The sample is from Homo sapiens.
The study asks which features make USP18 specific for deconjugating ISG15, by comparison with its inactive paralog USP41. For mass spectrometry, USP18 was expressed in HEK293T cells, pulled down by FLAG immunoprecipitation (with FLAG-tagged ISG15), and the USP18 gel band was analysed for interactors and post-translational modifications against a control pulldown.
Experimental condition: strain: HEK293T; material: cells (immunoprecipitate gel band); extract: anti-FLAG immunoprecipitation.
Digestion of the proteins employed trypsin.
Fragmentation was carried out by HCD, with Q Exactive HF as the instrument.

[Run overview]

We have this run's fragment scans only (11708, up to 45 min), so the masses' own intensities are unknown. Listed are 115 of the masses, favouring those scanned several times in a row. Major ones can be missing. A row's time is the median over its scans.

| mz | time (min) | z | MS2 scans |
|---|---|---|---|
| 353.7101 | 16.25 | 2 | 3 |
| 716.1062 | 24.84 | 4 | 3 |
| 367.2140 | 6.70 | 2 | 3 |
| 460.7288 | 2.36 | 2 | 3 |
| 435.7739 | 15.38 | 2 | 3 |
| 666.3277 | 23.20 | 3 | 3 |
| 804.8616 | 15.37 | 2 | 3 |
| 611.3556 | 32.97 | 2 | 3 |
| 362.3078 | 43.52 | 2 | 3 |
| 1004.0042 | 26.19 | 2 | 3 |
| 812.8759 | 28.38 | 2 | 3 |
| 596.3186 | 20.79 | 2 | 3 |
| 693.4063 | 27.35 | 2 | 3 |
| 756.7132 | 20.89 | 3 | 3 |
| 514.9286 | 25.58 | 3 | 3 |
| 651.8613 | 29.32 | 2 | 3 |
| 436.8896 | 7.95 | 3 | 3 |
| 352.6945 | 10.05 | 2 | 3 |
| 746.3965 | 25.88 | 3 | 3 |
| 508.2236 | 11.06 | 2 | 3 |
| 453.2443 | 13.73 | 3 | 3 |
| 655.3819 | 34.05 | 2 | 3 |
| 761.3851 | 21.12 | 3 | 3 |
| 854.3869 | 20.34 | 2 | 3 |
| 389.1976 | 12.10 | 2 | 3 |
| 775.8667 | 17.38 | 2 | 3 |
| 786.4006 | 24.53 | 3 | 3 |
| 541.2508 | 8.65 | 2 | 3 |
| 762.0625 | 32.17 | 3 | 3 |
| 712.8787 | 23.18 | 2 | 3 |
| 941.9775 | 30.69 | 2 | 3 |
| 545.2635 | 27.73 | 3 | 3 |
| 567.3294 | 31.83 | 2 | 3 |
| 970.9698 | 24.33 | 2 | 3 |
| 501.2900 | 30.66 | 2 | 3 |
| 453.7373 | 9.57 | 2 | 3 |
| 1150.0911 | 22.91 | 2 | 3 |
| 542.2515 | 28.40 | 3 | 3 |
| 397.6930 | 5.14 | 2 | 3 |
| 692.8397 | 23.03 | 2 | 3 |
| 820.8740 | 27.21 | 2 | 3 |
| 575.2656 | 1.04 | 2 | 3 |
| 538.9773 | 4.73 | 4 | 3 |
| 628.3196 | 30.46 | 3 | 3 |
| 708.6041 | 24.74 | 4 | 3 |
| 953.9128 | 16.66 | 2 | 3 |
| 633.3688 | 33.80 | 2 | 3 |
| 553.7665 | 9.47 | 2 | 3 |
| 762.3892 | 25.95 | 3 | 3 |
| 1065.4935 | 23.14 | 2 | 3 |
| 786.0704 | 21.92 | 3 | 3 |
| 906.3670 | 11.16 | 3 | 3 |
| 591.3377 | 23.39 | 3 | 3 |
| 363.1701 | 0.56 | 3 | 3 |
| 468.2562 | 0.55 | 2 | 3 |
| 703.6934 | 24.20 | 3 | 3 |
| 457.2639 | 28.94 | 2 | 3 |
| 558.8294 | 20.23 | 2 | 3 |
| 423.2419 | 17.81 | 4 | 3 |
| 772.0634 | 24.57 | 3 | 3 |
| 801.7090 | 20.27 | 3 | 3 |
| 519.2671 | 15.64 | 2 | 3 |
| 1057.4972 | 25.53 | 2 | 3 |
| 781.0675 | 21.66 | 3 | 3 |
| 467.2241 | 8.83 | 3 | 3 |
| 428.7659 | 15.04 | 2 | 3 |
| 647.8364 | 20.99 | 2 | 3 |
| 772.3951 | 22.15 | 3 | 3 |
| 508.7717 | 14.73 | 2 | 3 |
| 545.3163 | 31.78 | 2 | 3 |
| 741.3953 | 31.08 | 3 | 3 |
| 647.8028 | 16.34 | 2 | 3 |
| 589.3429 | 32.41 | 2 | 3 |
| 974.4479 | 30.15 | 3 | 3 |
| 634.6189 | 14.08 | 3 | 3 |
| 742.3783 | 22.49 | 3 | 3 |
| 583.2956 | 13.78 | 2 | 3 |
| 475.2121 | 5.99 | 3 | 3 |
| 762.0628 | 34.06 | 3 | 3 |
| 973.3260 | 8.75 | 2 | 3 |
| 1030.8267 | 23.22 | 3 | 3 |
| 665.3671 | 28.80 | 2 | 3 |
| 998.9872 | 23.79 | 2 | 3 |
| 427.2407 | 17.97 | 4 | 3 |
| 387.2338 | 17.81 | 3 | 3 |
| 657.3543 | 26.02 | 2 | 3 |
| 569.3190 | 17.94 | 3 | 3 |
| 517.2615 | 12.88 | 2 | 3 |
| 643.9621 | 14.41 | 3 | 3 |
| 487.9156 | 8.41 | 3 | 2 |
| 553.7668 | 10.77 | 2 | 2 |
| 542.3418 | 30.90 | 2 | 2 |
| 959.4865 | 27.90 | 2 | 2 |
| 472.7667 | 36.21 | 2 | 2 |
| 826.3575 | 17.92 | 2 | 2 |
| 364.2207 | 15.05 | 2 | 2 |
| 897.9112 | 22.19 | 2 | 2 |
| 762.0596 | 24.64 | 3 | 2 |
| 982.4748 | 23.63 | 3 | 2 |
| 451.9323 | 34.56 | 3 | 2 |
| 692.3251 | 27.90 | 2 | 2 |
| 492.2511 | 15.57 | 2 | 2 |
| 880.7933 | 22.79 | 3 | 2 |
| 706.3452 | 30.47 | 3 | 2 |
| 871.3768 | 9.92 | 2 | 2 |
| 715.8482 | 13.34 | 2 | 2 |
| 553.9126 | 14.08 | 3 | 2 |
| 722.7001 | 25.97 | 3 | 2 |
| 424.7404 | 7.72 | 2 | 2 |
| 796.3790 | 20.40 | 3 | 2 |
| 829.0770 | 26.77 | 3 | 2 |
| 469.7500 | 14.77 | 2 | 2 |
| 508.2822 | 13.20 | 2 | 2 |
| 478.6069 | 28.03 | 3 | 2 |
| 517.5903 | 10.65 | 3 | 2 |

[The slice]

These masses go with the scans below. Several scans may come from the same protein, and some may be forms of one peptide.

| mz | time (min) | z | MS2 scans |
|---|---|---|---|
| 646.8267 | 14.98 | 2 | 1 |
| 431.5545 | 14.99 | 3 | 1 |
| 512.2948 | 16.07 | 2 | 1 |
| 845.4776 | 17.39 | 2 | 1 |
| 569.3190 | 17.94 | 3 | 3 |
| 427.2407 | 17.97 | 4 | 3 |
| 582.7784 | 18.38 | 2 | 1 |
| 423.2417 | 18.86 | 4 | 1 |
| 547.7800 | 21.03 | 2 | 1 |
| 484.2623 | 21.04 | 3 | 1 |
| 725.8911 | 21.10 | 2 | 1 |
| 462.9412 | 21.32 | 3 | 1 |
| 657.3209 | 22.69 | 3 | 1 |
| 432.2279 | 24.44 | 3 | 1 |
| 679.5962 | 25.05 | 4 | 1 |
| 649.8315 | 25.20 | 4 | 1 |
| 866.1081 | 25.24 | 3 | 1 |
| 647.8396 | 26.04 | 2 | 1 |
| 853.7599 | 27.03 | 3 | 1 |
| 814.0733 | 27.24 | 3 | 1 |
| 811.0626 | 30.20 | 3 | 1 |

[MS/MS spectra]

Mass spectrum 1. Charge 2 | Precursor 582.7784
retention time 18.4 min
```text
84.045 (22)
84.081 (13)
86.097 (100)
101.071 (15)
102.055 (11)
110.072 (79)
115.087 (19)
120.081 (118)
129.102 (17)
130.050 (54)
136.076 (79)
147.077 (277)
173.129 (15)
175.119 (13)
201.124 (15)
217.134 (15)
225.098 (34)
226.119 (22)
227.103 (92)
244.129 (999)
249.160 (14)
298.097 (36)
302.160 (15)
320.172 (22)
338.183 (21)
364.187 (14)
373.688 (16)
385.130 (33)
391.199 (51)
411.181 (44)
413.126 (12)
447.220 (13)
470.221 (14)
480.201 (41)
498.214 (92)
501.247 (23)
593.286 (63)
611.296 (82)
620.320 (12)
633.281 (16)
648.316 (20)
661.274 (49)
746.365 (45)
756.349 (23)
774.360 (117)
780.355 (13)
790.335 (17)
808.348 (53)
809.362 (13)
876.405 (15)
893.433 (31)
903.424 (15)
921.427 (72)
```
What each peak is: y1 +Q at 147.08, y2 +P at 244.13, y3 +F at 391.20, b3 +IC[Carbamidomethyl]H at 411.18, b4 +S at 498.21, b5 +L at 611.30, b6 +Y at 774.36, b7 +F at 921.43, y1-NH3 at 130.05, y2-H2O at 226.12, y2-NH3 at 227.10, b4-H2O at 480.20, b5-H2O at 593.29, b6-H2O at 756.35, b7-H2O at 903.42, a4 at 470.22, a6 at 746.37, a7 at 893.43, internal-SL-CO at 173.13, internal-SL at 201.12, internal-HS at 225.10, internal-C[Carbamidomethyl]H at 298.10, internal-HSL-H2O at 320.17, internal-HSL at 338.18, internal-SLY at 364.19, internal-C[Carbamidomethyl]HS at 385.13, internal-HSLY at 501.25, imm(Q-NH3) at 84.05, imm(L/I) at 86.10, imm(Q) at 101.07, imm(H) at 110.07, imm(F) at 120.08, imm(Y) at 136.08
Proposed sequence: IC[Carbamidomethyl]HSLYFPQ
Match confidence: very strong, 99%

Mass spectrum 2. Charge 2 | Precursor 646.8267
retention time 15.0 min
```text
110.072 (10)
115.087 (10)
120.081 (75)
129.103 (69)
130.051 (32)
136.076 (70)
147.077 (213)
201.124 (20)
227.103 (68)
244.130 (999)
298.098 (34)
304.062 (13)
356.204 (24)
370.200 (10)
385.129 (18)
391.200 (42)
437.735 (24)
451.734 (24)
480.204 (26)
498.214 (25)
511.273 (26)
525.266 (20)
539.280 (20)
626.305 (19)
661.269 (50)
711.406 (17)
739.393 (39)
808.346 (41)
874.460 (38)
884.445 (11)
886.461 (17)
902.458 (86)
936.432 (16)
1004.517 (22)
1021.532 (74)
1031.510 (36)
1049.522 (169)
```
Compared with scan 1, this peptide measures about 128.10 Da heavier. The peaks in common include scan 1's y1, y2 and y3. Shifted by that mass: scan 1's b3 to 539.28 (b4 here), b4 to 626.31 (b5 here), b5 to 739.39 (b6 here), b6 to 902.46 (b7 here), b7 to 1049.52 (b8 here).
What each peak is: y1 +Q at 147.08, y2 +P at 244.13, y3 +F at 391.20, b4 at 539.28, b5 +S at 626.31, b6 +L at 739.39, b6++ at 370.20, b7 +Y at 902.46, b7++ at 451.73, b8 +F at 1049.52, b8++ at 525.27, y1-NH3 at 130.05, y2-NH3 at 227.10, b7-H2O at 884.45, b8-H2O at 1031.51, a7 at 874.46, a8 at 1021.53, internal-SL at 201.12, internal-C[Carbamidomethyl]H at 298.10, internal-C[Carbamidomethyl]HS at 385.13, internal-IC[Carbamidomethyl]HS at 498.21, imm(H) at 110.07, imm(F) at 120.08, imm(Y) at 136.08
Proposed sequence: KIC[Carbamidomethyl]HSLYFPQ
Match confidence: very strong, 99%

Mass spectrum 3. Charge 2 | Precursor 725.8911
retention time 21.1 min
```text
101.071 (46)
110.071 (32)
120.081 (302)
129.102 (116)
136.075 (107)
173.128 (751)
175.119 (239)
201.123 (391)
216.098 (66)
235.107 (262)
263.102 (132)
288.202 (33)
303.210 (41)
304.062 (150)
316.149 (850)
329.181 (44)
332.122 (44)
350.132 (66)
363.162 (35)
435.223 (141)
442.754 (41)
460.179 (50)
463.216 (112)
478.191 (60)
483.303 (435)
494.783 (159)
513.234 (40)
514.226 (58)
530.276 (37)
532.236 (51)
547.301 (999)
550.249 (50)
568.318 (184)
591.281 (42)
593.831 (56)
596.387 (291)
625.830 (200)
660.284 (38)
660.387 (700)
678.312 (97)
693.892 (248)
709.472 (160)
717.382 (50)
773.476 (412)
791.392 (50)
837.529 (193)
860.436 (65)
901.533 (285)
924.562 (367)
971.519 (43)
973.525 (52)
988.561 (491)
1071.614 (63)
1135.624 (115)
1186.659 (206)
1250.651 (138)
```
What each peak is: y1 +R at 175.12, y2 +K at 303.21, y4 +PM[Oxidation] at 547.30, y5 +L at 660.39, y6 +I at 773.48, y7 +Q at 901.53, y8 +S at 988.56, y8++ at 494.78, y9 +F at 1135.62, y9++ at 568.32, y10 +D at 1250.65, y10++ at 625.83, b2 +SL at 201.12, b3 +D at 316.15, b4 +F at 463.22, b5 +S at 550.25, b6 +Q at 678.31, b7 +I at 791.39, y4-CH4SO at 483.30, y4-NH3 at 530.28, y5-CH4SO at 596.39, y6-CH4SO at 709.47, y7-CH4SO at 837.53, y7-NH3++ at 442.75, y8-CH4SO at 924.56, y8-NH3 at 971.52, y10-CH4SO at 1186.66, y10-CH4SO++ at 593.83, b5-H2O at 532.24, a2 at 173.13, a4 at 435.22, prec-CH4SO++ at 693.89, prec-NH3++ at 717.38, internal-SQ at 216.10, internal-FS at 235.11, internal-DF at 263.10, internal-SQI at 329.18, internal-DFS-H2O at 332.12, internal-DFS at 350.13, internal-DFSQ at 478.19, imm(Q) at 101.07, imm(F) at 120.08
Proposed sequence: SLDFSQILPM[Oxidation]KR
Match confidence: very strong, 99%

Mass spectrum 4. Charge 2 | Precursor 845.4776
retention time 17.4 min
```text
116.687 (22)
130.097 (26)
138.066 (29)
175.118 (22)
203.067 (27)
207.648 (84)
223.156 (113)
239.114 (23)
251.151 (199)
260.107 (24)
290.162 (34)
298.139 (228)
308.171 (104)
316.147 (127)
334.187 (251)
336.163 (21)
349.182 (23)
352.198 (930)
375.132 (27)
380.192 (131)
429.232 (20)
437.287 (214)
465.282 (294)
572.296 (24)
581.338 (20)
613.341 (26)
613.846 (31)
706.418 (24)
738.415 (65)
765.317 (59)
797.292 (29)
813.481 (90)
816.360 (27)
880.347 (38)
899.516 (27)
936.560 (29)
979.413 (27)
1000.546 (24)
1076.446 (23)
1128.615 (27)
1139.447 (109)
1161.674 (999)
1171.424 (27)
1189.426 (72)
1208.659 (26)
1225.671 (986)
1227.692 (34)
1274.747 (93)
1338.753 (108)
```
What each peak is: y1 +R at 175.12, y4 +HLM[Oxidation] at 572.30, y7 +LTI at 899.52, y8 +T at 1000.55, y9 +Q at 1128.62, y10 +P at 1225.67, y10++ at 613.34, y11 +L at 1338.75, y12++ +H at 738.42, b3 +LTH at 352.20, b4 +L at 465.28, y8-CH4SO at 936.56, y10-CH4SO at 1161.67, y10-NH3 at 1208.66, y10-CH4SO++ at 581.34, b3-H2O at 334.19, a4 at 437.29, prec-CH4SO++ at 813.48, internal-HL-CO at 223.16, internal-TH at 239.11, internal-HL at 251.15, y10++ 13C at 613.85
Proposed sequence: LTHLPQTLTIHLM[Oxidation]R
Match confidence: very strong, 99%

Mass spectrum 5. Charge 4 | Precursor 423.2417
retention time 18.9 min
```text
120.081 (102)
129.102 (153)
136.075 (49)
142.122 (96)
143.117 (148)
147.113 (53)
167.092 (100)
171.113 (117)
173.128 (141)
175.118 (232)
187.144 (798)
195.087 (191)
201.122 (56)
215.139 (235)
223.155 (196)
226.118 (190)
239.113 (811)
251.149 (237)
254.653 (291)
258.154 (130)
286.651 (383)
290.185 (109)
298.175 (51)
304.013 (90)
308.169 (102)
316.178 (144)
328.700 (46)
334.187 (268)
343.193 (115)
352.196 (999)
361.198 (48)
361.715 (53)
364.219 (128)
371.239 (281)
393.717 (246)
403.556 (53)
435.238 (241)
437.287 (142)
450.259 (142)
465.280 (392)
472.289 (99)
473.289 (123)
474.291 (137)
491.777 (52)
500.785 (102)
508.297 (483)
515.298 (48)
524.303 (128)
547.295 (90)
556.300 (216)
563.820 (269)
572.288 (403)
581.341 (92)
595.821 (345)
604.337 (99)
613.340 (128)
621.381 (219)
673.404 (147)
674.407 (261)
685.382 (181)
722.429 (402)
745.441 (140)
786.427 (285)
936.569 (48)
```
Same neutral mass as scan 4, at another charge. Shared peaks include scan 4's b3, b4, y1, y4 and y10++.
What each peak is: y1 +R at 175.12, y3 +LM[Oxidation] at 435.24, y4 +H at 572.29, y4++ at 286.65, y5 +I at 685.38, y5++ at 343.19, y6 +T at 786.43, y6++ at 393.72, y7++ +L at 450.26, y8++ +T at 500.79, y8+++ at 334.19, y10++ +PQ at 613.34, b2 +LT at 215.14, b3 +H at 352.20, b4 +L at 465.28, y2-CH4SO at 258.15, y3-CH4SO at 371.24, y4-CH4SO at 508.30, y4-CH4SO++ at 254.65, y5-CH4SO at 621.38, y6-CH4SO at 722.43, y8-H2O++ at 491.78, y9-NH3++ at 556.30, y10-CH4SO++ at 581.34, y10-H2O++ at 604.34, a2 at 187.14, a4 at 437.29, internal-HL-CO at 223.16, internal-PQ at 226.12, internal-TH at 239.11, internal-HL at 251.15
Proposed sequence: LTHLPQTLTIHLM[Oxidation]R
Match confidence: very strong, 99%

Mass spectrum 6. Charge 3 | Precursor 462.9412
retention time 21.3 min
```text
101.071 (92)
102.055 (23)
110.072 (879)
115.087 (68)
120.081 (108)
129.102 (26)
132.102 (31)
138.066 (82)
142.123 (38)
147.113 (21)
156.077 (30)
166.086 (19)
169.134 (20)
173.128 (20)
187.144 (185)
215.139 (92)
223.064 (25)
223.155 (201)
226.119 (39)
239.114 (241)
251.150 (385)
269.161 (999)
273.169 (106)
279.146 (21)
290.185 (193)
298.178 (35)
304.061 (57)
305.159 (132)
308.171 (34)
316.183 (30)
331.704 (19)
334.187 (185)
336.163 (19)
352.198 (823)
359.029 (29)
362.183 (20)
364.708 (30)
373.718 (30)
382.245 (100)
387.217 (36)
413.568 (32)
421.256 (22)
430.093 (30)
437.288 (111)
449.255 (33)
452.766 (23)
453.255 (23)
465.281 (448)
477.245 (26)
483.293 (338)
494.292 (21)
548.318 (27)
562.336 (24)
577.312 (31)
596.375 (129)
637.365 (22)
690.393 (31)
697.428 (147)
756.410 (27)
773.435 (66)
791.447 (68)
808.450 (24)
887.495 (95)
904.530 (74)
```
Against scan 5, this peptide measures about 303.14 Da lighter. Shared peaks include that scan's b2, b3 and b4. Moved by the same mass: scan 5's y3 to 132.10 (y1 here), y4 to 269.16 (y2 here), y5 to 382.25 (y3 here), y6 to 483.29 (y4 here).
What each peak is: y1 +L at 132.10, y2 +H at 269.16, y3 +I at 382.25, y4 +T at 483.29, y5 +L at 596.38, y6 +T at 697.43, y11++ at 637.37, b2 +LT at 215.14, b3 +H at 352.20, b4 +L at 465.28, b5 +P at 562.34, b6 +Q at 690.39, b7 +T at 791.45, b8 +L at 904.53, b8++ at 452.77, y2-H2O at 251.15, y7-NH3 at 808.45, y8-NH3++ at 453.26, b3-H2O at 334.19, b7-H2O at 773.44, b7-H2O++ at 387.22, b8-NH3 at 887.50, a2 at 187.14, a4 at 437.29, internal-PQ at 226.12, internal-TH at 239.11, imm(Q) at 101.07, imm(H) at 110.07
Proposed sequence: LTHLPQTLTIHL
Match confidence: very strong, 99%

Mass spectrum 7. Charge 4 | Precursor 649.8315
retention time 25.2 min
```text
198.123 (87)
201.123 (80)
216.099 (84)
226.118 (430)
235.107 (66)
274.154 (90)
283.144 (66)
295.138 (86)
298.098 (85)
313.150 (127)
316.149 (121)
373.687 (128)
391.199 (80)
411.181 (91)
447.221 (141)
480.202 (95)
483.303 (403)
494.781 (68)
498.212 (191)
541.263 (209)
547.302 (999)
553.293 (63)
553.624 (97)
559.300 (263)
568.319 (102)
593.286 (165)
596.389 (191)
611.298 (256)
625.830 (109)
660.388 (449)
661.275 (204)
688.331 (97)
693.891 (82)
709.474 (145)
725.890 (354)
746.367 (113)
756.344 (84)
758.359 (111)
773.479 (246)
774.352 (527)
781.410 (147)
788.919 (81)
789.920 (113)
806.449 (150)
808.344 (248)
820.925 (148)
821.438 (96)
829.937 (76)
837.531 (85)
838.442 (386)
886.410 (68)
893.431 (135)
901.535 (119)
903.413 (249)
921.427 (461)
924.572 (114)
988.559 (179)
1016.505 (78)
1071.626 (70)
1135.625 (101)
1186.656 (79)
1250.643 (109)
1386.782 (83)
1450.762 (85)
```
Relative to scan 3, this peptide measures about 1145.53 Da heavier. Recurring here: that scan's y6, y7, y8, y8++, y9, y9++, y10 and y10++.
What each peak is: y4 at 547.30, y4++ at 274.15, y5 +L at 660.39, y6 +I at 773.48, y7 +Q at 901.54, y8 +S at 988.56, y8++ at 494.78, y9 +F at 1135.63, y9++ at 568.32, y10 +D at 1250.64, y10++ at 625.83, y12 +SL at 1450.76, y12++ at 725.89, y13++ +Q at 789.92, y14++ +P at 838.44, y14+++ at 559.30, b3 +IC[Carbamidomethyl]H at 411.18, b4 +S at 498.21, b5 +L at 611.30, b6 +Y at 774.35, b7 +F at 921.43, y4-CH4SO at 483.30, y5-CH4SO at 596.39, y6-CH4SO at 709.47, y7-CH4SO at 837.53, y9-CH4SO at 1071.63, y10-CH4SO at 1186.66, y12-CH4SO++ at 693.89, y13-NH3++ at 781.41, y14-CH4SO++ at 806.45, y14-NH3++ at 829.94, b4-H2O at 480.20, b5-H2O at 593.29, b6-H2O at 756.34, b7-H2O at 903.41, b17-H2O++ at 1016.51, a6 at 746.37, a7 at 893.43, internal-PQ-CO at 198.12, internal-SL at 201.12, internal-QS at 216.10, internal-PQ at 226.12, internal-FS at 235.11, internal-PQS-H2O at 295.14, internal-C[Carbamidomethyl]H at 298.10, internal-PQS at 313.15, internal-SLD at 316.15, internal-PQSLD at 541.26, internal-PQSLDF at 688.33
Proposed sequence: IC[Carbamidomethyl]HSLYFPQSLDFSQILPM[Oxidation]KR
Match confidence: very strong, 99%

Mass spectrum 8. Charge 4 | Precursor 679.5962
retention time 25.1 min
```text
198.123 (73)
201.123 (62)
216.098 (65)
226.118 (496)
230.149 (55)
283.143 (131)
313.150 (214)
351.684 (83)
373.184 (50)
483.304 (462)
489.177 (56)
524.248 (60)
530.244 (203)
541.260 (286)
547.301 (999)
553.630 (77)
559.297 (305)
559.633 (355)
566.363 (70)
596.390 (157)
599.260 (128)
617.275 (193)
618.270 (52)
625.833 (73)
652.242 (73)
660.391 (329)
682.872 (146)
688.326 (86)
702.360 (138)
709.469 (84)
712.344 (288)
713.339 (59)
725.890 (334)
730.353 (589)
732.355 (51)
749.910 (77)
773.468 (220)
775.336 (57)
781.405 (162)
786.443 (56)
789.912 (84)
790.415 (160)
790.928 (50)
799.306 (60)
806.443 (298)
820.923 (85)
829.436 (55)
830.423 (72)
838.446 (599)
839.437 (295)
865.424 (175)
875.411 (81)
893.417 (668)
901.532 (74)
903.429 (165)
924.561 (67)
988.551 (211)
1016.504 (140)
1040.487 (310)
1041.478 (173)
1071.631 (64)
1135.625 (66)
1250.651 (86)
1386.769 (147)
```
What each peak is: y4 at 547.30, y5 +L at 660.39, y6 +I at 773.47, y7 +Q at 901.53, y8 +S at 988.55, y9 +F at 1135.63, y10 +D at 1250.65, y10++ at 625.83, y12++ +SL at 725.89, y13++ +Q at 789.91, y14++ +P at 838.45, y14+++ at 559.30, b4 at 530.24, b5 +S at 617.28, b6 +L at 730.35, b7 +Y at 893.42, b8 +F at 1040.49, y4-CH4SO at 483.30, y5-CH4SO at 596.39, y6-CH4SO at 709.47, y8-CH4SO at 924.56, y9-CH4SO at 1071.63, y12-CH4SO at 1386.77, y13-NH3++ at 781.41, y14-CH4SO++ at 806.44, y14-H2O++ at 829.44, b5-H2O at 599.26, b6-H2O at 712.34, b6-NH3 at 713.34, b7-H2O at 875.41, a6 at 702.36, a7 at 865.42, internal-PQ-CO at 198.12, internal-SL at 201.12, internal-QS at 216.10, internal-PQ at 226.12, internal-PQS at 313.15, internal-FPQ at 373.18, internal-IC[Trioxidation]HS at 489.18, internal-PQSLD at 541.26, internal-PQSLDF at 688.33, y14+++ 13C at 559.63
Proposed sequence: KIC[Trioxidation]HSLYFPQSLDFSQILPM[Oxidation]KR
Match confidence: very weak, 35%

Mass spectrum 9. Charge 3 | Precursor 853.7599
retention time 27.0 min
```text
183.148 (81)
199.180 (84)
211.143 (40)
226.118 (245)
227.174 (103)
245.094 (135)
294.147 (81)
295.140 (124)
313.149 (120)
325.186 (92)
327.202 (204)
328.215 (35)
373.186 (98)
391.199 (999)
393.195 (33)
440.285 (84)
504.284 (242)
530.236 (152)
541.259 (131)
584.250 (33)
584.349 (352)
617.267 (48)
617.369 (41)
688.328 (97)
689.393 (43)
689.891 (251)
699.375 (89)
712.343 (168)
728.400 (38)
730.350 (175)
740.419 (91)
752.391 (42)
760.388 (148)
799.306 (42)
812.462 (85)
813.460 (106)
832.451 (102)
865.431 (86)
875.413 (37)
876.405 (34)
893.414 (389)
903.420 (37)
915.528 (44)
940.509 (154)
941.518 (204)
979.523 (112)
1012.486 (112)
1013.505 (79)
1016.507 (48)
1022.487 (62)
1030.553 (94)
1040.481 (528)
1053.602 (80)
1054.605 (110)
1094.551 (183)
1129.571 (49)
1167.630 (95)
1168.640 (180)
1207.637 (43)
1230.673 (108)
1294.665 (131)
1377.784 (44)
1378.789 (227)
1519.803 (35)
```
What each peak is: y2 +M[Oxidation]K at 294.15, y3 +P at 391.20, y4 +L at 504.28, y5 +I at 617.37, y7 +SQ at 832.45, y8 +F at 979.52, y9 +D at 1094.55, y10 +L at 1207.64, y11 +S at 1294.67, y13++ +PQ at 760.39, b4 at 530.24, b5 +S at 617.27, b6 +L at 730.35, b7 +Y at 893.41, b8 +F at 1040.48, y3-CH4SO at 327.20, y3-H2O at 373.19, y4-CH4SO at 440.29, y6-NH3 at 728.40, y8-CH4SO at 915.53, y9-CH4SO at 1030.55, y11-CH4SO at 1230.67, b6-H2O at 712.34, b7-H2O at 875.41, a8 at 1012.49, internal-LP-CO at 183.15, internal-IL-CO at 199.18, internal-LP at 211.14, internal-PQ at 226.12, internal-IL at 227.17, internal-PM[Oxidation] at 245.09, internal-PQS-H2O at 295.14, internal-PQS at 313.15, internal-PQSLD at 541.26, internal-PQSLDF at 688.33
Proposed sequence: KIC[Trioxidation]HSLYFPQSLDFSQILPM[Oxidation]K
Match confidence: weak, 50%

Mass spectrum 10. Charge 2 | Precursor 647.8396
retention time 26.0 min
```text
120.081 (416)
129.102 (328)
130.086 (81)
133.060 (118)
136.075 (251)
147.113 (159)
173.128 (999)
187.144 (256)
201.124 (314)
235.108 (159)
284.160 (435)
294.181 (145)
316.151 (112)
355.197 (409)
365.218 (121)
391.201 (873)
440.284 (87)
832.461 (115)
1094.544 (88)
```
Against scan 3, the neutral mass is about 156.10 Da lighter. Shared peaks include scan 3's b2 and b3. Moved by the same mass: scan 3's y2 to 147.11 (y1 here), y4 to 391.20 (y3 here), y8 to 832.46 (y7 here).
What each peak is: y1 +K at 147.11, y3 +PM[Oxidation] at 391.20, y7 at 832.46, b2 +SL at 201.12, b3 +D at 316.15, y1-H2O at 129.10, y1-NH3 at 130.09, y4-CH4SO at 440.28, a2 at 173.13, internal-FS at 235.11, imm(F) at 120.08
Proposed sequence: SLDFSQILPM[Oxidation]K
Match confidence: very strong, 98%

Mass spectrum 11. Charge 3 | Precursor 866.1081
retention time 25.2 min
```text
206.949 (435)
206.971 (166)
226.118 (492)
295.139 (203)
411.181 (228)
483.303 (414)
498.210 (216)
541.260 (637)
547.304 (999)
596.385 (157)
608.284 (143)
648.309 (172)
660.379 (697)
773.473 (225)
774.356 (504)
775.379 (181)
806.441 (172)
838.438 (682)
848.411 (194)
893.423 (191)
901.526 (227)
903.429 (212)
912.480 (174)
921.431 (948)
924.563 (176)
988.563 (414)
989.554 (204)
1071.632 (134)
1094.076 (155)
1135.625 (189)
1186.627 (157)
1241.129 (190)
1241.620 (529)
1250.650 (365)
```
The same neutral mass as scan 7, at another charge and at about the same time. Recurring here: that scan's y4, y5, y6, y7, y8, y9, y10 and y14++.
What each peak is: y4 at 547.30, y5 +L at 660.38, y6 +I at 773.47, y7 +Q at 901.53, y8 +S at 988.56, y9 +F at 1135.63, y10 +D at 1250.65, y14++ at 838.44, b3 +IC[Carbamidomethyl]H at 411.18, b4 +S at 498.21, b6 +LY at 774.36, b7 +F at 921.43, b14++ at 848.41, y4-CH4SO at 483.30, y5-CH4SO at 596.39, y8-CH4SO at 924.56, y9-CH4SO at 1071.63, y14-CH4SO++ at 806.44, b7-H2O at 903.43, b10-H2O++ at 608.28, internal-PQ at 226.12, internal-PQSLD at 541.26
Proposed sequence: IC[Carbamidomethyl]HSLYFPQSLDFSQILPM[Oxidation]KR
Match confidence: very strong, 99%

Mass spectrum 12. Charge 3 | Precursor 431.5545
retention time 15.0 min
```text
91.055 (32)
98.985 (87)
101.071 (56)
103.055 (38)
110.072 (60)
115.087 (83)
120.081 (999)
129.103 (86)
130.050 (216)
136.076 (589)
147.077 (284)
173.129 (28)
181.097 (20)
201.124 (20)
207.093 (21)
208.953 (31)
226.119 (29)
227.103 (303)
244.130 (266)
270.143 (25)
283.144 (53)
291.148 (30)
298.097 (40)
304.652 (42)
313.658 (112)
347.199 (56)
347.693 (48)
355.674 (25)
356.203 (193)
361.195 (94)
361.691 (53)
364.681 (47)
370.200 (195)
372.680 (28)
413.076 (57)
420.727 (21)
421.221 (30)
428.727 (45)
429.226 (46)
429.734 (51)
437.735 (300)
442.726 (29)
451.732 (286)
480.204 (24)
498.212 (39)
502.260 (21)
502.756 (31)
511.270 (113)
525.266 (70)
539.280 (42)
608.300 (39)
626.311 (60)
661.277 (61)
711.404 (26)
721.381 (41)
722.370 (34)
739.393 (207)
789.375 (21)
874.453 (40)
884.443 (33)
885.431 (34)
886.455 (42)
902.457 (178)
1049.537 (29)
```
Same neutral mass as scan 2, at another charge and at about the same time. The peaks in common include scan 2's b5, b6, b6++, b7, b7++, b8++, y1 and y2.
What each peak is: y1 +Q at 147.08, y2 +P at 244.13, b4 at 539.28, b4++ at 270.14, b5 +S at 626.31, b5++ at 313.66, b6 +L at 739.39, b6++ at 370.20, b7 +Y at 902.46, b7++ at 451.73, b8++ +F at 525.27, y1-NH3 at 130.05, y2-H2O at 226.12, y2-NH3 at 227.10, b5-H2O at 608.30, b5-H2O++ at 304.65, b6-H2O at 721.38, b6-NH3 at 722.37, b6-H2O++ at 361.20, b6-NH3++ at 361.69, b7-H2O at 884.44, b7-NH3 at 885.43, b7-H2O++ at 442.73, internal-SL-CO at 173.13, internal-SL at 201.12, internal-C[Carbamidomethyl]H at 298.10, internal-IC[Carbamidomethyl]HS at 498.21, imm(Q) at 101.07, imm(H) at 110.07, imm(F) at 120.08, imm(Y) at 136.08
Proposed sequence: KIC[Carbamidomethyl]HSLYFPQ
Match confidence: very strong, 99%

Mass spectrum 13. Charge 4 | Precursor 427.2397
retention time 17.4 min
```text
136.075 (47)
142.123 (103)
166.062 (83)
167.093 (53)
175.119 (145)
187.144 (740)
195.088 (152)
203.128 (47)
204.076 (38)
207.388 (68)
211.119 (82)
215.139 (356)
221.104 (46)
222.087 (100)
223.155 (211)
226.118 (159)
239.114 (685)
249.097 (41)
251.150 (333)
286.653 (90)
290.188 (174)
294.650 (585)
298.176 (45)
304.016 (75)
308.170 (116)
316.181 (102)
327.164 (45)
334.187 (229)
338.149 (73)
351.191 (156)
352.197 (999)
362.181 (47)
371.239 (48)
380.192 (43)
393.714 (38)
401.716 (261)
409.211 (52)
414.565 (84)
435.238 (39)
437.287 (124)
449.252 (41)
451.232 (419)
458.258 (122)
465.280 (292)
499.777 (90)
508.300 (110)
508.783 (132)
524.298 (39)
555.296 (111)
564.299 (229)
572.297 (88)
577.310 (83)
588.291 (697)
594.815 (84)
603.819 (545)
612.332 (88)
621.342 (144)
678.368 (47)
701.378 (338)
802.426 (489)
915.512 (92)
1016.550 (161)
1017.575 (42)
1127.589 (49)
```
Relative to scan 4, this peptide measures about 15.99 Da heavier. Shared peaks include scan 4's b3, b4 and y1. Shifted by that mass, divided by the ion's charge: scan 4's y4 to 588.29, y7 to 915.51, y8 to 1016.55, y10++ to 621.34.
What each peak is: y1 +R at 175.12, y2 +M[Dioxidation] at 338.15, y3 +L at 451.23, y3++ at 226.12, y4 +H at 588.29, y4++ at 294.65, y5 +I at 701.38, y5++ at 351.19, y6 +T at 802.43, y6++ at 401.72, y7 +L at 915.51, y7++ at 458.26, y8 +T at 1016.55, y8++ at 508.78, y10++ +PQ at 621.34, y10+++ at 414.57, b2 +LT at 215.14, b3 +H at 352.20, b4 +L at 465.28, y7-H2O++ at 449.25, y8-H2O++ at 499.78, y9-NH3 at 1127.59, y9-NH3++ at 564.30, y10-H2O++ at 612.33, b3-H2O at 334.19, a2 at 187.14, a4 at 437.29, internal-TH-CO at 211.12, internal-TH-H2O at 221.10, internal-HL-CO at 223.16, internal-TH at 239.11, internal-HL at 251.15, internal-PQT at 327.16
Proposed sequence: LTHLPQTLTIHLM[Dioxidation]R
Match confidence: strong, 90%

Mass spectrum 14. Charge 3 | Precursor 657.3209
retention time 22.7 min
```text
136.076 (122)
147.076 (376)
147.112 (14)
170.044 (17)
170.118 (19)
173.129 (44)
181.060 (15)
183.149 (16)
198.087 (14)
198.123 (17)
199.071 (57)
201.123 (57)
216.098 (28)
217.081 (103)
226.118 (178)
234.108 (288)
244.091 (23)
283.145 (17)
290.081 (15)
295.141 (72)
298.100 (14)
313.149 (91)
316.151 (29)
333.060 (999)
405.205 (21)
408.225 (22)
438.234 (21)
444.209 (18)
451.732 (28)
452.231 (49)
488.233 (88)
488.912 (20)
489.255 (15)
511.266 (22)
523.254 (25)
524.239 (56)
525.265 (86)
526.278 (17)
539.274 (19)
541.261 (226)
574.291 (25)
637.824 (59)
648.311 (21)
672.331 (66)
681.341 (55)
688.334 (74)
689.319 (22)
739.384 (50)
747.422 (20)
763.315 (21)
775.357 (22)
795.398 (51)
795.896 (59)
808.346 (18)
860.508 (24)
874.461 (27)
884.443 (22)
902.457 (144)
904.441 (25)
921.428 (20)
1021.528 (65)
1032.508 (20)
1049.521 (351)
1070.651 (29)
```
Compared with scan 12, the neutral mass is about 677.30 Da heavier. Shared peaks include that scan's b4, b6, b7, b7++, b8++ and y1. Moved by the same mass: scan 12's y2 to 921.43 (y8 here).
What each peak is: y1 +Q at 147.08, y2 +S at 234.11, y8 at 921.43, b4 at 539.27, b6 +SL at 739.38, b7 +Y at 902.46, b7++ at 451.73, b8 +F at 1049.52, b8++ at 525.27, b10++ +PQ at 637.82, b11++ +S at 681.34, b13++ +LD at 795.40, y2-H2O at 216.10, y2-NH3 at 217.08, b7-H2O at 884.44, b8-NH3 at 1032.51, b11-H2O++ at 672.33, a7 at 874.46, a8 at 1021.53, internal-SL-CO at 173.13, internal-PQ-CO at 198.12, internal-SL at 201.12, internal-PQ at 226.12, internal-PQS-H2O at 295.14, internal-PQS at 313.15, internal-SLD at 316.15, internal-QSLD at 444.21, internal-PQSLD at 541.26, internal-PQSLDF at 688.33, imm(Y) at 136.08, b13++ 13C at 795.90
Proposed sequence: KIC[Carbamidomethyl]HSLYFPQSLDFSQ
Match confidence: very strong, 99%

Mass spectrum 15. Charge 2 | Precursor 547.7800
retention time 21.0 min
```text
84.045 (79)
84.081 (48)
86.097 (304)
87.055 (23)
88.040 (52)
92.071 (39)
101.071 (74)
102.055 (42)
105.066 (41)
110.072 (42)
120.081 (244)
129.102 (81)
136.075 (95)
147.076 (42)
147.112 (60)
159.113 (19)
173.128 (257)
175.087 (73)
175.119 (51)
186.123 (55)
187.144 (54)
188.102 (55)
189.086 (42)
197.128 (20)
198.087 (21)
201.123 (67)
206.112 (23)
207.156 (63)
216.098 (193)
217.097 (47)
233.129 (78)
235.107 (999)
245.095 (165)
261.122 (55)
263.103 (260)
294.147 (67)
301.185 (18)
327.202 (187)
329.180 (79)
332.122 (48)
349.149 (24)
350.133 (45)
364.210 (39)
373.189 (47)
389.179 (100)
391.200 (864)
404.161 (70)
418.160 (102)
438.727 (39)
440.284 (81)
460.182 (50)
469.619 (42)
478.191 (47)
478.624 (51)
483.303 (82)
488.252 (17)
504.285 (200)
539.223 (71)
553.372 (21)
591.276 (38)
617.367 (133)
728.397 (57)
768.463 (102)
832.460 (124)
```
Compared with scan 10, this peptide measures about 200.12 Da lighter. Recurring here: that scan's y1, y3 and y7.
What each peak is: y1 +K at 147.11, y2 +M[Oxidation] at 294.15, y3 +P at 391.20, y4 +L at 504.29, y5 +I at 617.37, y7 +SQ at 832.46, b2 +DF at 263.10, b3 +S at 350.13, b4 +Q at 478.19, b5 +I at 591.28, y1-H2O at 129.10, y3-CH4SO at 327.20, y3-H2O at 373.19, y4-CH4SO at 440.28, y5-CH4SO at 553.37, y6-NH3 at 728.40, y7-CH4SO at 768.46, b2-H2O at 245.10, b3-H2O at 332.12, b4-H2O at 460.18, a1 at 88.04, a2 at 235.11, internal-SQ-CO at 188.10, internal-SQ-H2O at 198.09, internal-SQ at 216.10, internal-SQI at 329.18, imm(Q-NH3) at 84.05, imm(K-NH3) at 84.08, imm(L/I) at 86.10, imm(Q) at 101.07, imm(F) at 120.08
Proposed sequence: DFSQILPM[Oxidation]K
Match confidence: very strong, 99%

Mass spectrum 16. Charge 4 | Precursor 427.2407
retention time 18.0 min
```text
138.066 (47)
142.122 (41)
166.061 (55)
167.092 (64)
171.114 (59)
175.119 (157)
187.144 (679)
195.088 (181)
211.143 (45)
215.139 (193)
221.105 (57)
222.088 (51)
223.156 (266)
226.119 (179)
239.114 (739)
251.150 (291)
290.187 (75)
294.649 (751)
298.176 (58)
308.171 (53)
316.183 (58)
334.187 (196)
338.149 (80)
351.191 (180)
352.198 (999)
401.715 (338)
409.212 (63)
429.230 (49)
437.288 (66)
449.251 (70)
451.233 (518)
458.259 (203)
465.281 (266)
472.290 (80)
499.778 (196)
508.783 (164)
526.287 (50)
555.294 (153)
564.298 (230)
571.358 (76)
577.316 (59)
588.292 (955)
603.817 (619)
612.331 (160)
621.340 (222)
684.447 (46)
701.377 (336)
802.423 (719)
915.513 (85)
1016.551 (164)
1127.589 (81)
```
Same precursor as scan 13. The peaks in common include scan 13's y5++, y6, y6++, y7, y7++, y8, y8++ and y10++.
What each peak is: y1 +R at 175.12, y2 +M[Dioxidation] at 338.15, y3 +L at 451.23, y3++ at 226.12, y4 +H at 588.29, y4++ at 294.65, y5 +I at 701.38, y5++ at 351.19, y6 +T at 802.42, y6++ at 401.72, y7 +L at 915.51, y7++ at 458.26, y8 +T at 1016.55, y8++ at 508.78, y10++ +PQ at 621.34, b2 +LT at 215.14, b3 +H at 352.20, b4 +L at 465.28, y7-H2O++ at 449.25, y8-H2O++ at 499.78, y9-NH3 at 1127.59, y9-NH3++ at 564.30, y10-H2O++ at 612.33, b3-H2O at 334.19, a2 at 187.14, a4 at 437.29, internal-LP at 211.14, internal-TH-H2O at 221.11, internal-HL-CO at 223.16, internal-TH at 239.11, internal-HL at 251.15
Proposed sequence: LTHLPQTLTIHLM[Dioxidation]R
Match confidence: strong, 90%

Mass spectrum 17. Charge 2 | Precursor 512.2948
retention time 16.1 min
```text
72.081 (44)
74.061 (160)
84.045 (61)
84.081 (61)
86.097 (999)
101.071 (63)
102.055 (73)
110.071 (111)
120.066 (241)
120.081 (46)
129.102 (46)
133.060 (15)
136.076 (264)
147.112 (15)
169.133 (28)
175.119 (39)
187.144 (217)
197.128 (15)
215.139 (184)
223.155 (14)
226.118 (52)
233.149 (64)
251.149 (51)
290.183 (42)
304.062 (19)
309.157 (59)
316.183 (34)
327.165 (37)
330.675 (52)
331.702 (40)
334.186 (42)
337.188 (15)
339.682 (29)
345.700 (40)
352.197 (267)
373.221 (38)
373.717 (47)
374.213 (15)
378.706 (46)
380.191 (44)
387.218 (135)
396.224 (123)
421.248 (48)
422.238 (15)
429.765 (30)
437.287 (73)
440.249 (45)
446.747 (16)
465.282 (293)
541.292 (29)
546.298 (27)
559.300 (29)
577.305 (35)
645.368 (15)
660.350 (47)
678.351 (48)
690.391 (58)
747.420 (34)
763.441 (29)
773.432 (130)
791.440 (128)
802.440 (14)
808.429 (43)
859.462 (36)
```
Relative to scan 6, this peptide measures about 363.23 Da lighter. Recurring here: that scan's b2, b3, b4, b6 and b7. Moved by the same mass: that scan's y4 to 120.07 (y1 here), y5 to 233.15 (y2 here).
What each peak is: y1 +T at 120.07, y2 +L at 233.15, b2 +LT at 215.14, b3 +H at 352.20, b4 +L at 465.28, b6 +PQ at 690.39, b6++ at 345.70, b7 +T at 791.44, b7++ at 396.22, y1-H2O at 102.06, y3-H2O at 316.18, y5-H2O at 541.29, y8-H2O++ at 446.75, b2-H2O at 197.13, b3-H2O at 334.19, b6-NH3++ at 337.19, b7-H2O at 773.43, b7-H2O++ at 387.22, a2 at 187.14, a4 at 437.29, a7 at 763.44, internal-HL-CO at 223.16, internal-PQ at 226.12, internal-HL at 251.15, internal-PQT-H2O at 309.16, internal-PQT at 327.17, internal-LPQT at 440.25, imm(T) at 74.06, imm(Q-NH3) at 84.05, imm(L/I) at 86.10, imm(Q) at 101.07, imm(H) at 110.07
Proposed sequence: LTHLPQTLT
Match confidence: very strong, 99%

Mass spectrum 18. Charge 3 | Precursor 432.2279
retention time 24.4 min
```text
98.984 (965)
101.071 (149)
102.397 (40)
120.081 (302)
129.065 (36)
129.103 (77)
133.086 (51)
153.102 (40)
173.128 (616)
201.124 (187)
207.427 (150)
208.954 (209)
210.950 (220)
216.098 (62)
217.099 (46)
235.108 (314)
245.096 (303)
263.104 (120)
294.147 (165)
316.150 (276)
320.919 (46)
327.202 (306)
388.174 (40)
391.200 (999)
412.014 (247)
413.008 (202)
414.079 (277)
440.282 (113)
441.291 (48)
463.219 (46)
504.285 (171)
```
The same neutral mass as scan 10, at another charge, but 2 min earlier. Recurring here: that scan's b2, b3 and y3.
What each peak is: y2 +M[Oxidation]K at 294.15, y3 +P at 391.20, y4 +L at 504.29, b2 +SL at 201.12, b3 +D at 316.15, b4 +F at 463.22, y1-H2O at 129.10, y3-CH4SO at 327.20, a2 at 173.13, internal-SQ at 216.10, internal-PM[Oxidation]-CO at 217.10, internal-FS at 235.11, internal-PM[Oxidation] at 245.10, internal-DF at 263.10, imm(Q) at 101.07, imm(F) at 120.08
Proposed sequence: SLDFSQILPM[Oxidation]K
Match confidence: very strong, 99%

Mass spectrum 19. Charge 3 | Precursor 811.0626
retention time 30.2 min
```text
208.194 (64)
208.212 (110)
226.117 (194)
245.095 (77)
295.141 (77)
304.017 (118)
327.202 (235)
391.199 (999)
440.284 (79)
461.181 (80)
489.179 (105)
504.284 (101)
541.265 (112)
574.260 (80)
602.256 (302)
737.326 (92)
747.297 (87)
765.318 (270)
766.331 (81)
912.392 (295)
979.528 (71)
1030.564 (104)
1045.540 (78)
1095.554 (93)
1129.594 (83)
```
What each peak is: y3 +PM[Oxidation]K at 391.20, y4 +L at 504.28, y8 at 979.53, b4 at 489.18, b4++ at 245.10, b5 +L at 602.26, b6 +Y at 765.32, b7 +F at 912.39, y3-CH4SO at 327.20, y4-CH4SO at 440.28, a4 at 461.18, a6 at 737.33, internal-PQ at 226.12, internal-PQSLD at 541.27
Proposed sequence: IC[Trioxidation]HSLYFPQSLDFSQILPM[Oxidation]K
Match confidence: very weak, 35%

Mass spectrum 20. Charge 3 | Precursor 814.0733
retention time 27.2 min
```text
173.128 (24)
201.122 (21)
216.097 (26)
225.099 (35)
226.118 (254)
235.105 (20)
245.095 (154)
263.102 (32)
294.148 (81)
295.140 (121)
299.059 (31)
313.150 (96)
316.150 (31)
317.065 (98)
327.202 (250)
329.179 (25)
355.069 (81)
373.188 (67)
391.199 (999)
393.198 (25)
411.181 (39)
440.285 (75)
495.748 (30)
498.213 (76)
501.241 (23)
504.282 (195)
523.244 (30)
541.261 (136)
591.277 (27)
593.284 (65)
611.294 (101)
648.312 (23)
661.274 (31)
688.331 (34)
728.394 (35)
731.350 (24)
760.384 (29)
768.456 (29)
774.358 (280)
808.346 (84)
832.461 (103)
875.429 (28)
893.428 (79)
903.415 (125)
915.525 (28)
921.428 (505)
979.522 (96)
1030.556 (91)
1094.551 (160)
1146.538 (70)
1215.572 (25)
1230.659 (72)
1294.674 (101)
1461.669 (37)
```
Compared with scan 7, the neutral mass is about 156.10 Da lighter. Shared peaks include that scan's b3, b4, b5, b6 and b7. Moved by the same mass: scan 7's y4 to 391.20 (y3 here), y5 to 504.28 (y4 here), y8 to 832.46 (y7 here), y9 to 979.52 (y8 here), y10 to 1094.55 (y9 here).
What each peak is: y2 +M[Oxidation]K at 294.15, y3 +P at 391.20, y4 +L at 504.28, y7 +SQI at 832.46, y8 +F at 979.52, y9 +D at 1094.55, y11 +SL at 1294.67, y13++ +PQ at 760.38, b3 +IC[Carbamidomethyl]H at 411.18, b4 +S at 498.21, b5 +L at 611.29, b6 +Y at 774.36, b7 +F at 921.43, b9 +PQ at 1146.54, b12 +SLD at 1461.67, b12++ at 731.35, y3-CH4SO at 327.20, y3-H2O at 373.19, y4-CH4SO at 440.29, y6-NH3 at 728.39, y7-CH4SO at 768.46, y8-CH4SO at 915.53, y9-CH4SO at 1030.56, b5-H2O at 593.28, b7-H2O at 903.42, b10-H2O at 1215.57, a7 at 893.43, internal-SL-CO at 173.13, internal-SL at 201.12, internal-QS at 216.10, internal-HS at 225.10, internal-PQ at 226.12, internal-FS at 235.11, internal-PM[Oxidation] at 245.10, internal-DF at 263.10, internal-PQS-H2O at 295.14, internal-PQS at 313.15, internal-SLD at 316.15, internal-QSL at 329.18, internal-HSLY at 501.24, internal-PQSLD at 541.26, internal-PQSLDF at 688.33
Proposed sequence: IC[Carbamidomethyl]HSLYFPQSLDFSQILPM[Oxidation]K
Match confidence: very strong, 99%

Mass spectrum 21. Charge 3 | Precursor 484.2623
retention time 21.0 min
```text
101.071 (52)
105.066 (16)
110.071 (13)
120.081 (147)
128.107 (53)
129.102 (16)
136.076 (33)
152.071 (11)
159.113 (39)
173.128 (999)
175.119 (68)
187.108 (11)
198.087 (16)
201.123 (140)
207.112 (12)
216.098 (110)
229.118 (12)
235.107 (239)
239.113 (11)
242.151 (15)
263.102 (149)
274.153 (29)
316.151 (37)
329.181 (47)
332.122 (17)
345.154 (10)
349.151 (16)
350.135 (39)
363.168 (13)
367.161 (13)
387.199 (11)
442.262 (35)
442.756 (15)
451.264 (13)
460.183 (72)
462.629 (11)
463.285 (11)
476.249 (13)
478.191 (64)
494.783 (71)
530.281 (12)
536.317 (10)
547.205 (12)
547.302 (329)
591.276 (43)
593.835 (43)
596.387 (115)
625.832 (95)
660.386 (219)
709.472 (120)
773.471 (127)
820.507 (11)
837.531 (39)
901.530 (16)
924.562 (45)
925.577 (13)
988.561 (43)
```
The same neutral mass as scan 3, at another charge and at about the same time. Shared peaks include scan 3's y1, y4, y5, y6, y7, y8, y8++ and y10++.
What each peak is: y1 +R at 175.12, y4 +PM[Oxidation]K at 547.30, y4++ at 274.15, y5 +L at 660.39, y6 +I at 773.47, y7 +Q at 901.53, y7++ at 451.26, y8 +S at 988.56, y8++ at 494.78, y10++ +DF at 625.83, b2 +SL at 201.12, b3 +D at 316.15, y4-NH3 at 530.28, y5-CH4SO at 596.39, y6-CH4SO at 709.47, y7-CH4SO at 837.53, y7-NH3++ at 442.76, y8-CH4SO at 924.56, y10-CH4SO++ at 593.84, a2 at 173.13, internal-SQ-H2O at 198.09, internal-FS-CO at 207.11, internal-SQ at 216.10, internal-LD at 229.12, internal-FS at 235.11, internal-QI at 242.15, internal-DF at 263.10, internal-SQI at 329.18, internal-DFS-H2O at 332.12, internal-FSQ-H2O at 345.15, internal-DFS at 350.14, internal-FSQ at 363.17, internal-FSQI at 476.25, internal-DFSQ at 478.19, imm(Q) at 101.07, imm(F) at 120.08
Proposed sequence: SLDFSQILPM[Oxidation]KR
Match confidence: very strong, 99%

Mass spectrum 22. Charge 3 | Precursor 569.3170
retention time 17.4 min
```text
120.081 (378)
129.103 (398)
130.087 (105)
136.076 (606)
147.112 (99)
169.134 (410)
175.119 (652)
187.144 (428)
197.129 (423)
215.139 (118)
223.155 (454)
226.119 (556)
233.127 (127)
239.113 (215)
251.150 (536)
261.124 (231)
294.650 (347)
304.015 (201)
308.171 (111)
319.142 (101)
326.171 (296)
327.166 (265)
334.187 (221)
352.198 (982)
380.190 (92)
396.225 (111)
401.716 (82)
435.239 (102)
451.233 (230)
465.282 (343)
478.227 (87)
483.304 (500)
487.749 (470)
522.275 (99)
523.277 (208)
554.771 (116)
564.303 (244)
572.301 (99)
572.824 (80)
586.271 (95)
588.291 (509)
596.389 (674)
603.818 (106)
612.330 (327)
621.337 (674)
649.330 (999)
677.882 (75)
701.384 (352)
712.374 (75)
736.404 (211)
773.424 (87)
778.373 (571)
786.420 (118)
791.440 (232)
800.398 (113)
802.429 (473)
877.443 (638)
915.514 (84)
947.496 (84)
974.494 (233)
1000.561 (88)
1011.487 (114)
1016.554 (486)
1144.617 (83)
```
The same neutral mass as scan 13, in a different charge state and at about the same time. The peaks in common include that scan's y4, y4++, y5, y6, y6++, y7, y8 and y10++.
What each peak is: y1 +R at 175.12, y3 +LM[Dioxidation] at 451.23, y3++ at 226.12, y4 +H at 588.29, y4++ at 294.65, y5 +I at 701.38, y6 +T at 802.43, y6++ at 401.72, y7 +L at 915.51, y8 +T at 1016.55, y9 +Q at 1144.62, y10++ +P at 621.34, y11++ +L at 677.88, b2 +LT at 215.14, b3 +H at 352.20, b4 +L at 465.28, b7 +PQT at 791.44, b7++ at 396.23, y9-NH3++ at 564.30, y10-H2O++ at 612.33, b2-H2O at 197.13, b3-H2O at 334.19, b7-H2O at 773.42, a2 at 187.14, internal-HL-CO at 223.16, internal-TH at 239.11, internal-HL at 251.15, internal-PQT at 327.17
Proposed sequence: LTHLPQTLTIHLM[Dioxidation]R
Match confidence: strong, 90%

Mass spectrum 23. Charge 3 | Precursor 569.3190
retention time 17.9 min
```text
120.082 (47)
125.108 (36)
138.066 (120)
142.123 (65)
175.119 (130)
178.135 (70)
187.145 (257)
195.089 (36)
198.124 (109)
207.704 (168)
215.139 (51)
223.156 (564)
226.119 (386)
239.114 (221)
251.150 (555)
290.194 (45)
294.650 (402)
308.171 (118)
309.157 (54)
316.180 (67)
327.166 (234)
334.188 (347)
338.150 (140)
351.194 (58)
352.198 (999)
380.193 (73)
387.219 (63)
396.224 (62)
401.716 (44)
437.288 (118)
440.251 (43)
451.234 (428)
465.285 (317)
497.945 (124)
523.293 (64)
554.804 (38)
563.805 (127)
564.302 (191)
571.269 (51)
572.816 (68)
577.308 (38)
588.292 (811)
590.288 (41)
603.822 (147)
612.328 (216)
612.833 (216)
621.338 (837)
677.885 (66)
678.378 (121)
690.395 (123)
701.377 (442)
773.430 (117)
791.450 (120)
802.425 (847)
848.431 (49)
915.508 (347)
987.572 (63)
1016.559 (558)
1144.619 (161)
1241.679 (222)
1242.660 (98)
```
The same neutral mass as scan 16, at another charge and at about the same time. The peaks in common include scan 16's y4++, y5, y5++, y6, y6++, y7, y8 and y10++.
What each peak is: y1 +R at 175.12, y2 +M[Dioxidation] at 338.15, y3 +L at 451.23, y3++ at 226.12, y4 +H at 588.29, y4++ at 294.65, y5 +I at 701.38, y5++ at 351.19, y6 +T at 802.43, y6++ at 401.72, y7 +L at 915.51, y8 +T at 1016.56, y9 +Q at 1144.62, y9++ at 572.82, y10 +P at 1241.68, y10++ at 621.34, y11++ +L at 677.89, y12+++ +H at 497.95, b2 +LT at 215.14, b3 +H at 352.20, b4 +L at 465.29, b6 +PQ at 690.40, b7 +T at 791.45, b7++ at 396.22, y4-NH3 at 571.27, y9-H2O++ at 563.81, y9-NH3++ at 564.30, y10-H2O++ at 612.33, b3-H2O at 334.19, b7-H2O at 773.43, b7-H2O++ at 387.22, b9-H2O at 987.57, a2 at 187.15, a4 at 437.29, internal-HL-CO at 223.16, internal-TH at 239.11, internal-HL at 251.15, internal-PQT-H2O at 309.16, internal-PQT at 327.17, internal-LPQT at 440.25, y10-H2O++ 13C at 612.83
Proposed sequence: LTHLPQTLTIHLM[Dioxidation]R
Match confidence: strong, 90%

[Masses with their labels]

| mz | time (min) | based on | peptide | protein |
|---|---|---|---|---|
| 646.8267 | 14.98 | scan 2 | KIC[Carbamidomethyl]HSLYFPQ | USP18 |
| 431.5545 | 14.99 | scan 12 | KIC[Carbamidomethyl]HSLYFPQ | USP18 |
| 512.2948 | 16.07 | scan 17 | LTHLPQTLT | USP18 |
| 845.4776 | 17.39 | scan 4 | LTHLPQTLTIHLM[Oxidation]R | USP18 |
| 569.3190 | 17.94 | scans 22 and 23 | LTHLPQTLTIHLM[Dioxidation]R | USP18 |
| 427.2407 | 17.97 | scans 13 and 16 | LTHLPQTLTIHLM[Dioxidation]R | USP18 |
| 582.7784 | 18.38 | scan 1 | IC[Carbamidomethyl]HSLYFPQ | USP18 |
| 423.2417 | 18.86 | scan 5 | LTHLPQTLTIHLM[Oxidation]R | USP18 |
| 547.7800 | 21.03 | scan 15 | DFSQILPM[Oxidation]K | USP18 |
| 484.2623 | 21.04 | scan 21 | SLDFSQILPM[Oxidation]KR | USP18 |
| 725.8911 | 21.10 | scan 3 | SLDFSQILPM[Oxidation]KR | USP18 |
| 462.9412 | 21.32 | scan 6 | LTHLPQTLTIHL | USP18 |
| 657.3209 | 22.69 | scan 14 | KIC[Carbamidomethyl]HSLYFPQSLDFSQ | USP18 |
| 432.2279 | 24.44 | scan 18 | SLDFSQILPM[Oxidation]K | USP18 |
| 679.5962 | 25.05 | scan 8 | KIC[Trioxidation]HSLYFPQSLDFSQILPM[Oxidation]KR (only a guess) | USP18, if the peptide is right |
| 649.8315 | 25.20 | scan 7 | IC[Carbamidomethyl]HSLYFPQSLDFSQILPM[Oxidation]KR | USP18 |
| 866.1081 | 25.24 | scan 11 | IC[Carbamidomethyl]HSLYFPQSLDFSQILPM[Oxidation]KR | USP18 |
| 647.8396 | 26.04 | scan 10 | SLDFSQILPM[Oxidation]K | USP18 |
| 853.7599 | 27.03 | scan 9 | KIC[Trioxidation]HSLYFPQSLDFSQILPM[Oxidation]K (uncertain) | USP18, if the peptide is right |
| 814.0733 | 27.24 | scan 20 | IC[Carbamidomethyl]HSLYFPQSLDFSQILPM[Oxidation]K | USP18 |
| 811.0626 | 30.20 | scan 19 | IC[Trioxidation]HSLYFPQSLDFSQILPM[Oxidation]K (only a guess) | USP18, if the peptide is right |

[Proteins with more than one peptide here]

- Scans 1, 2, 3, 4, 5, 6, 7, 10, 11, 12, 13, 14, 15, 16, 17, 18, 20, 21, 22 and 23: 11 peptides of Ubl carboxyl-terminal hydrolase 18 (USP18, Q9UMW8). These scans cover residues 245-258 and 268-289 of its 372 residues. Scans 8, 9 and 19 may belong here too.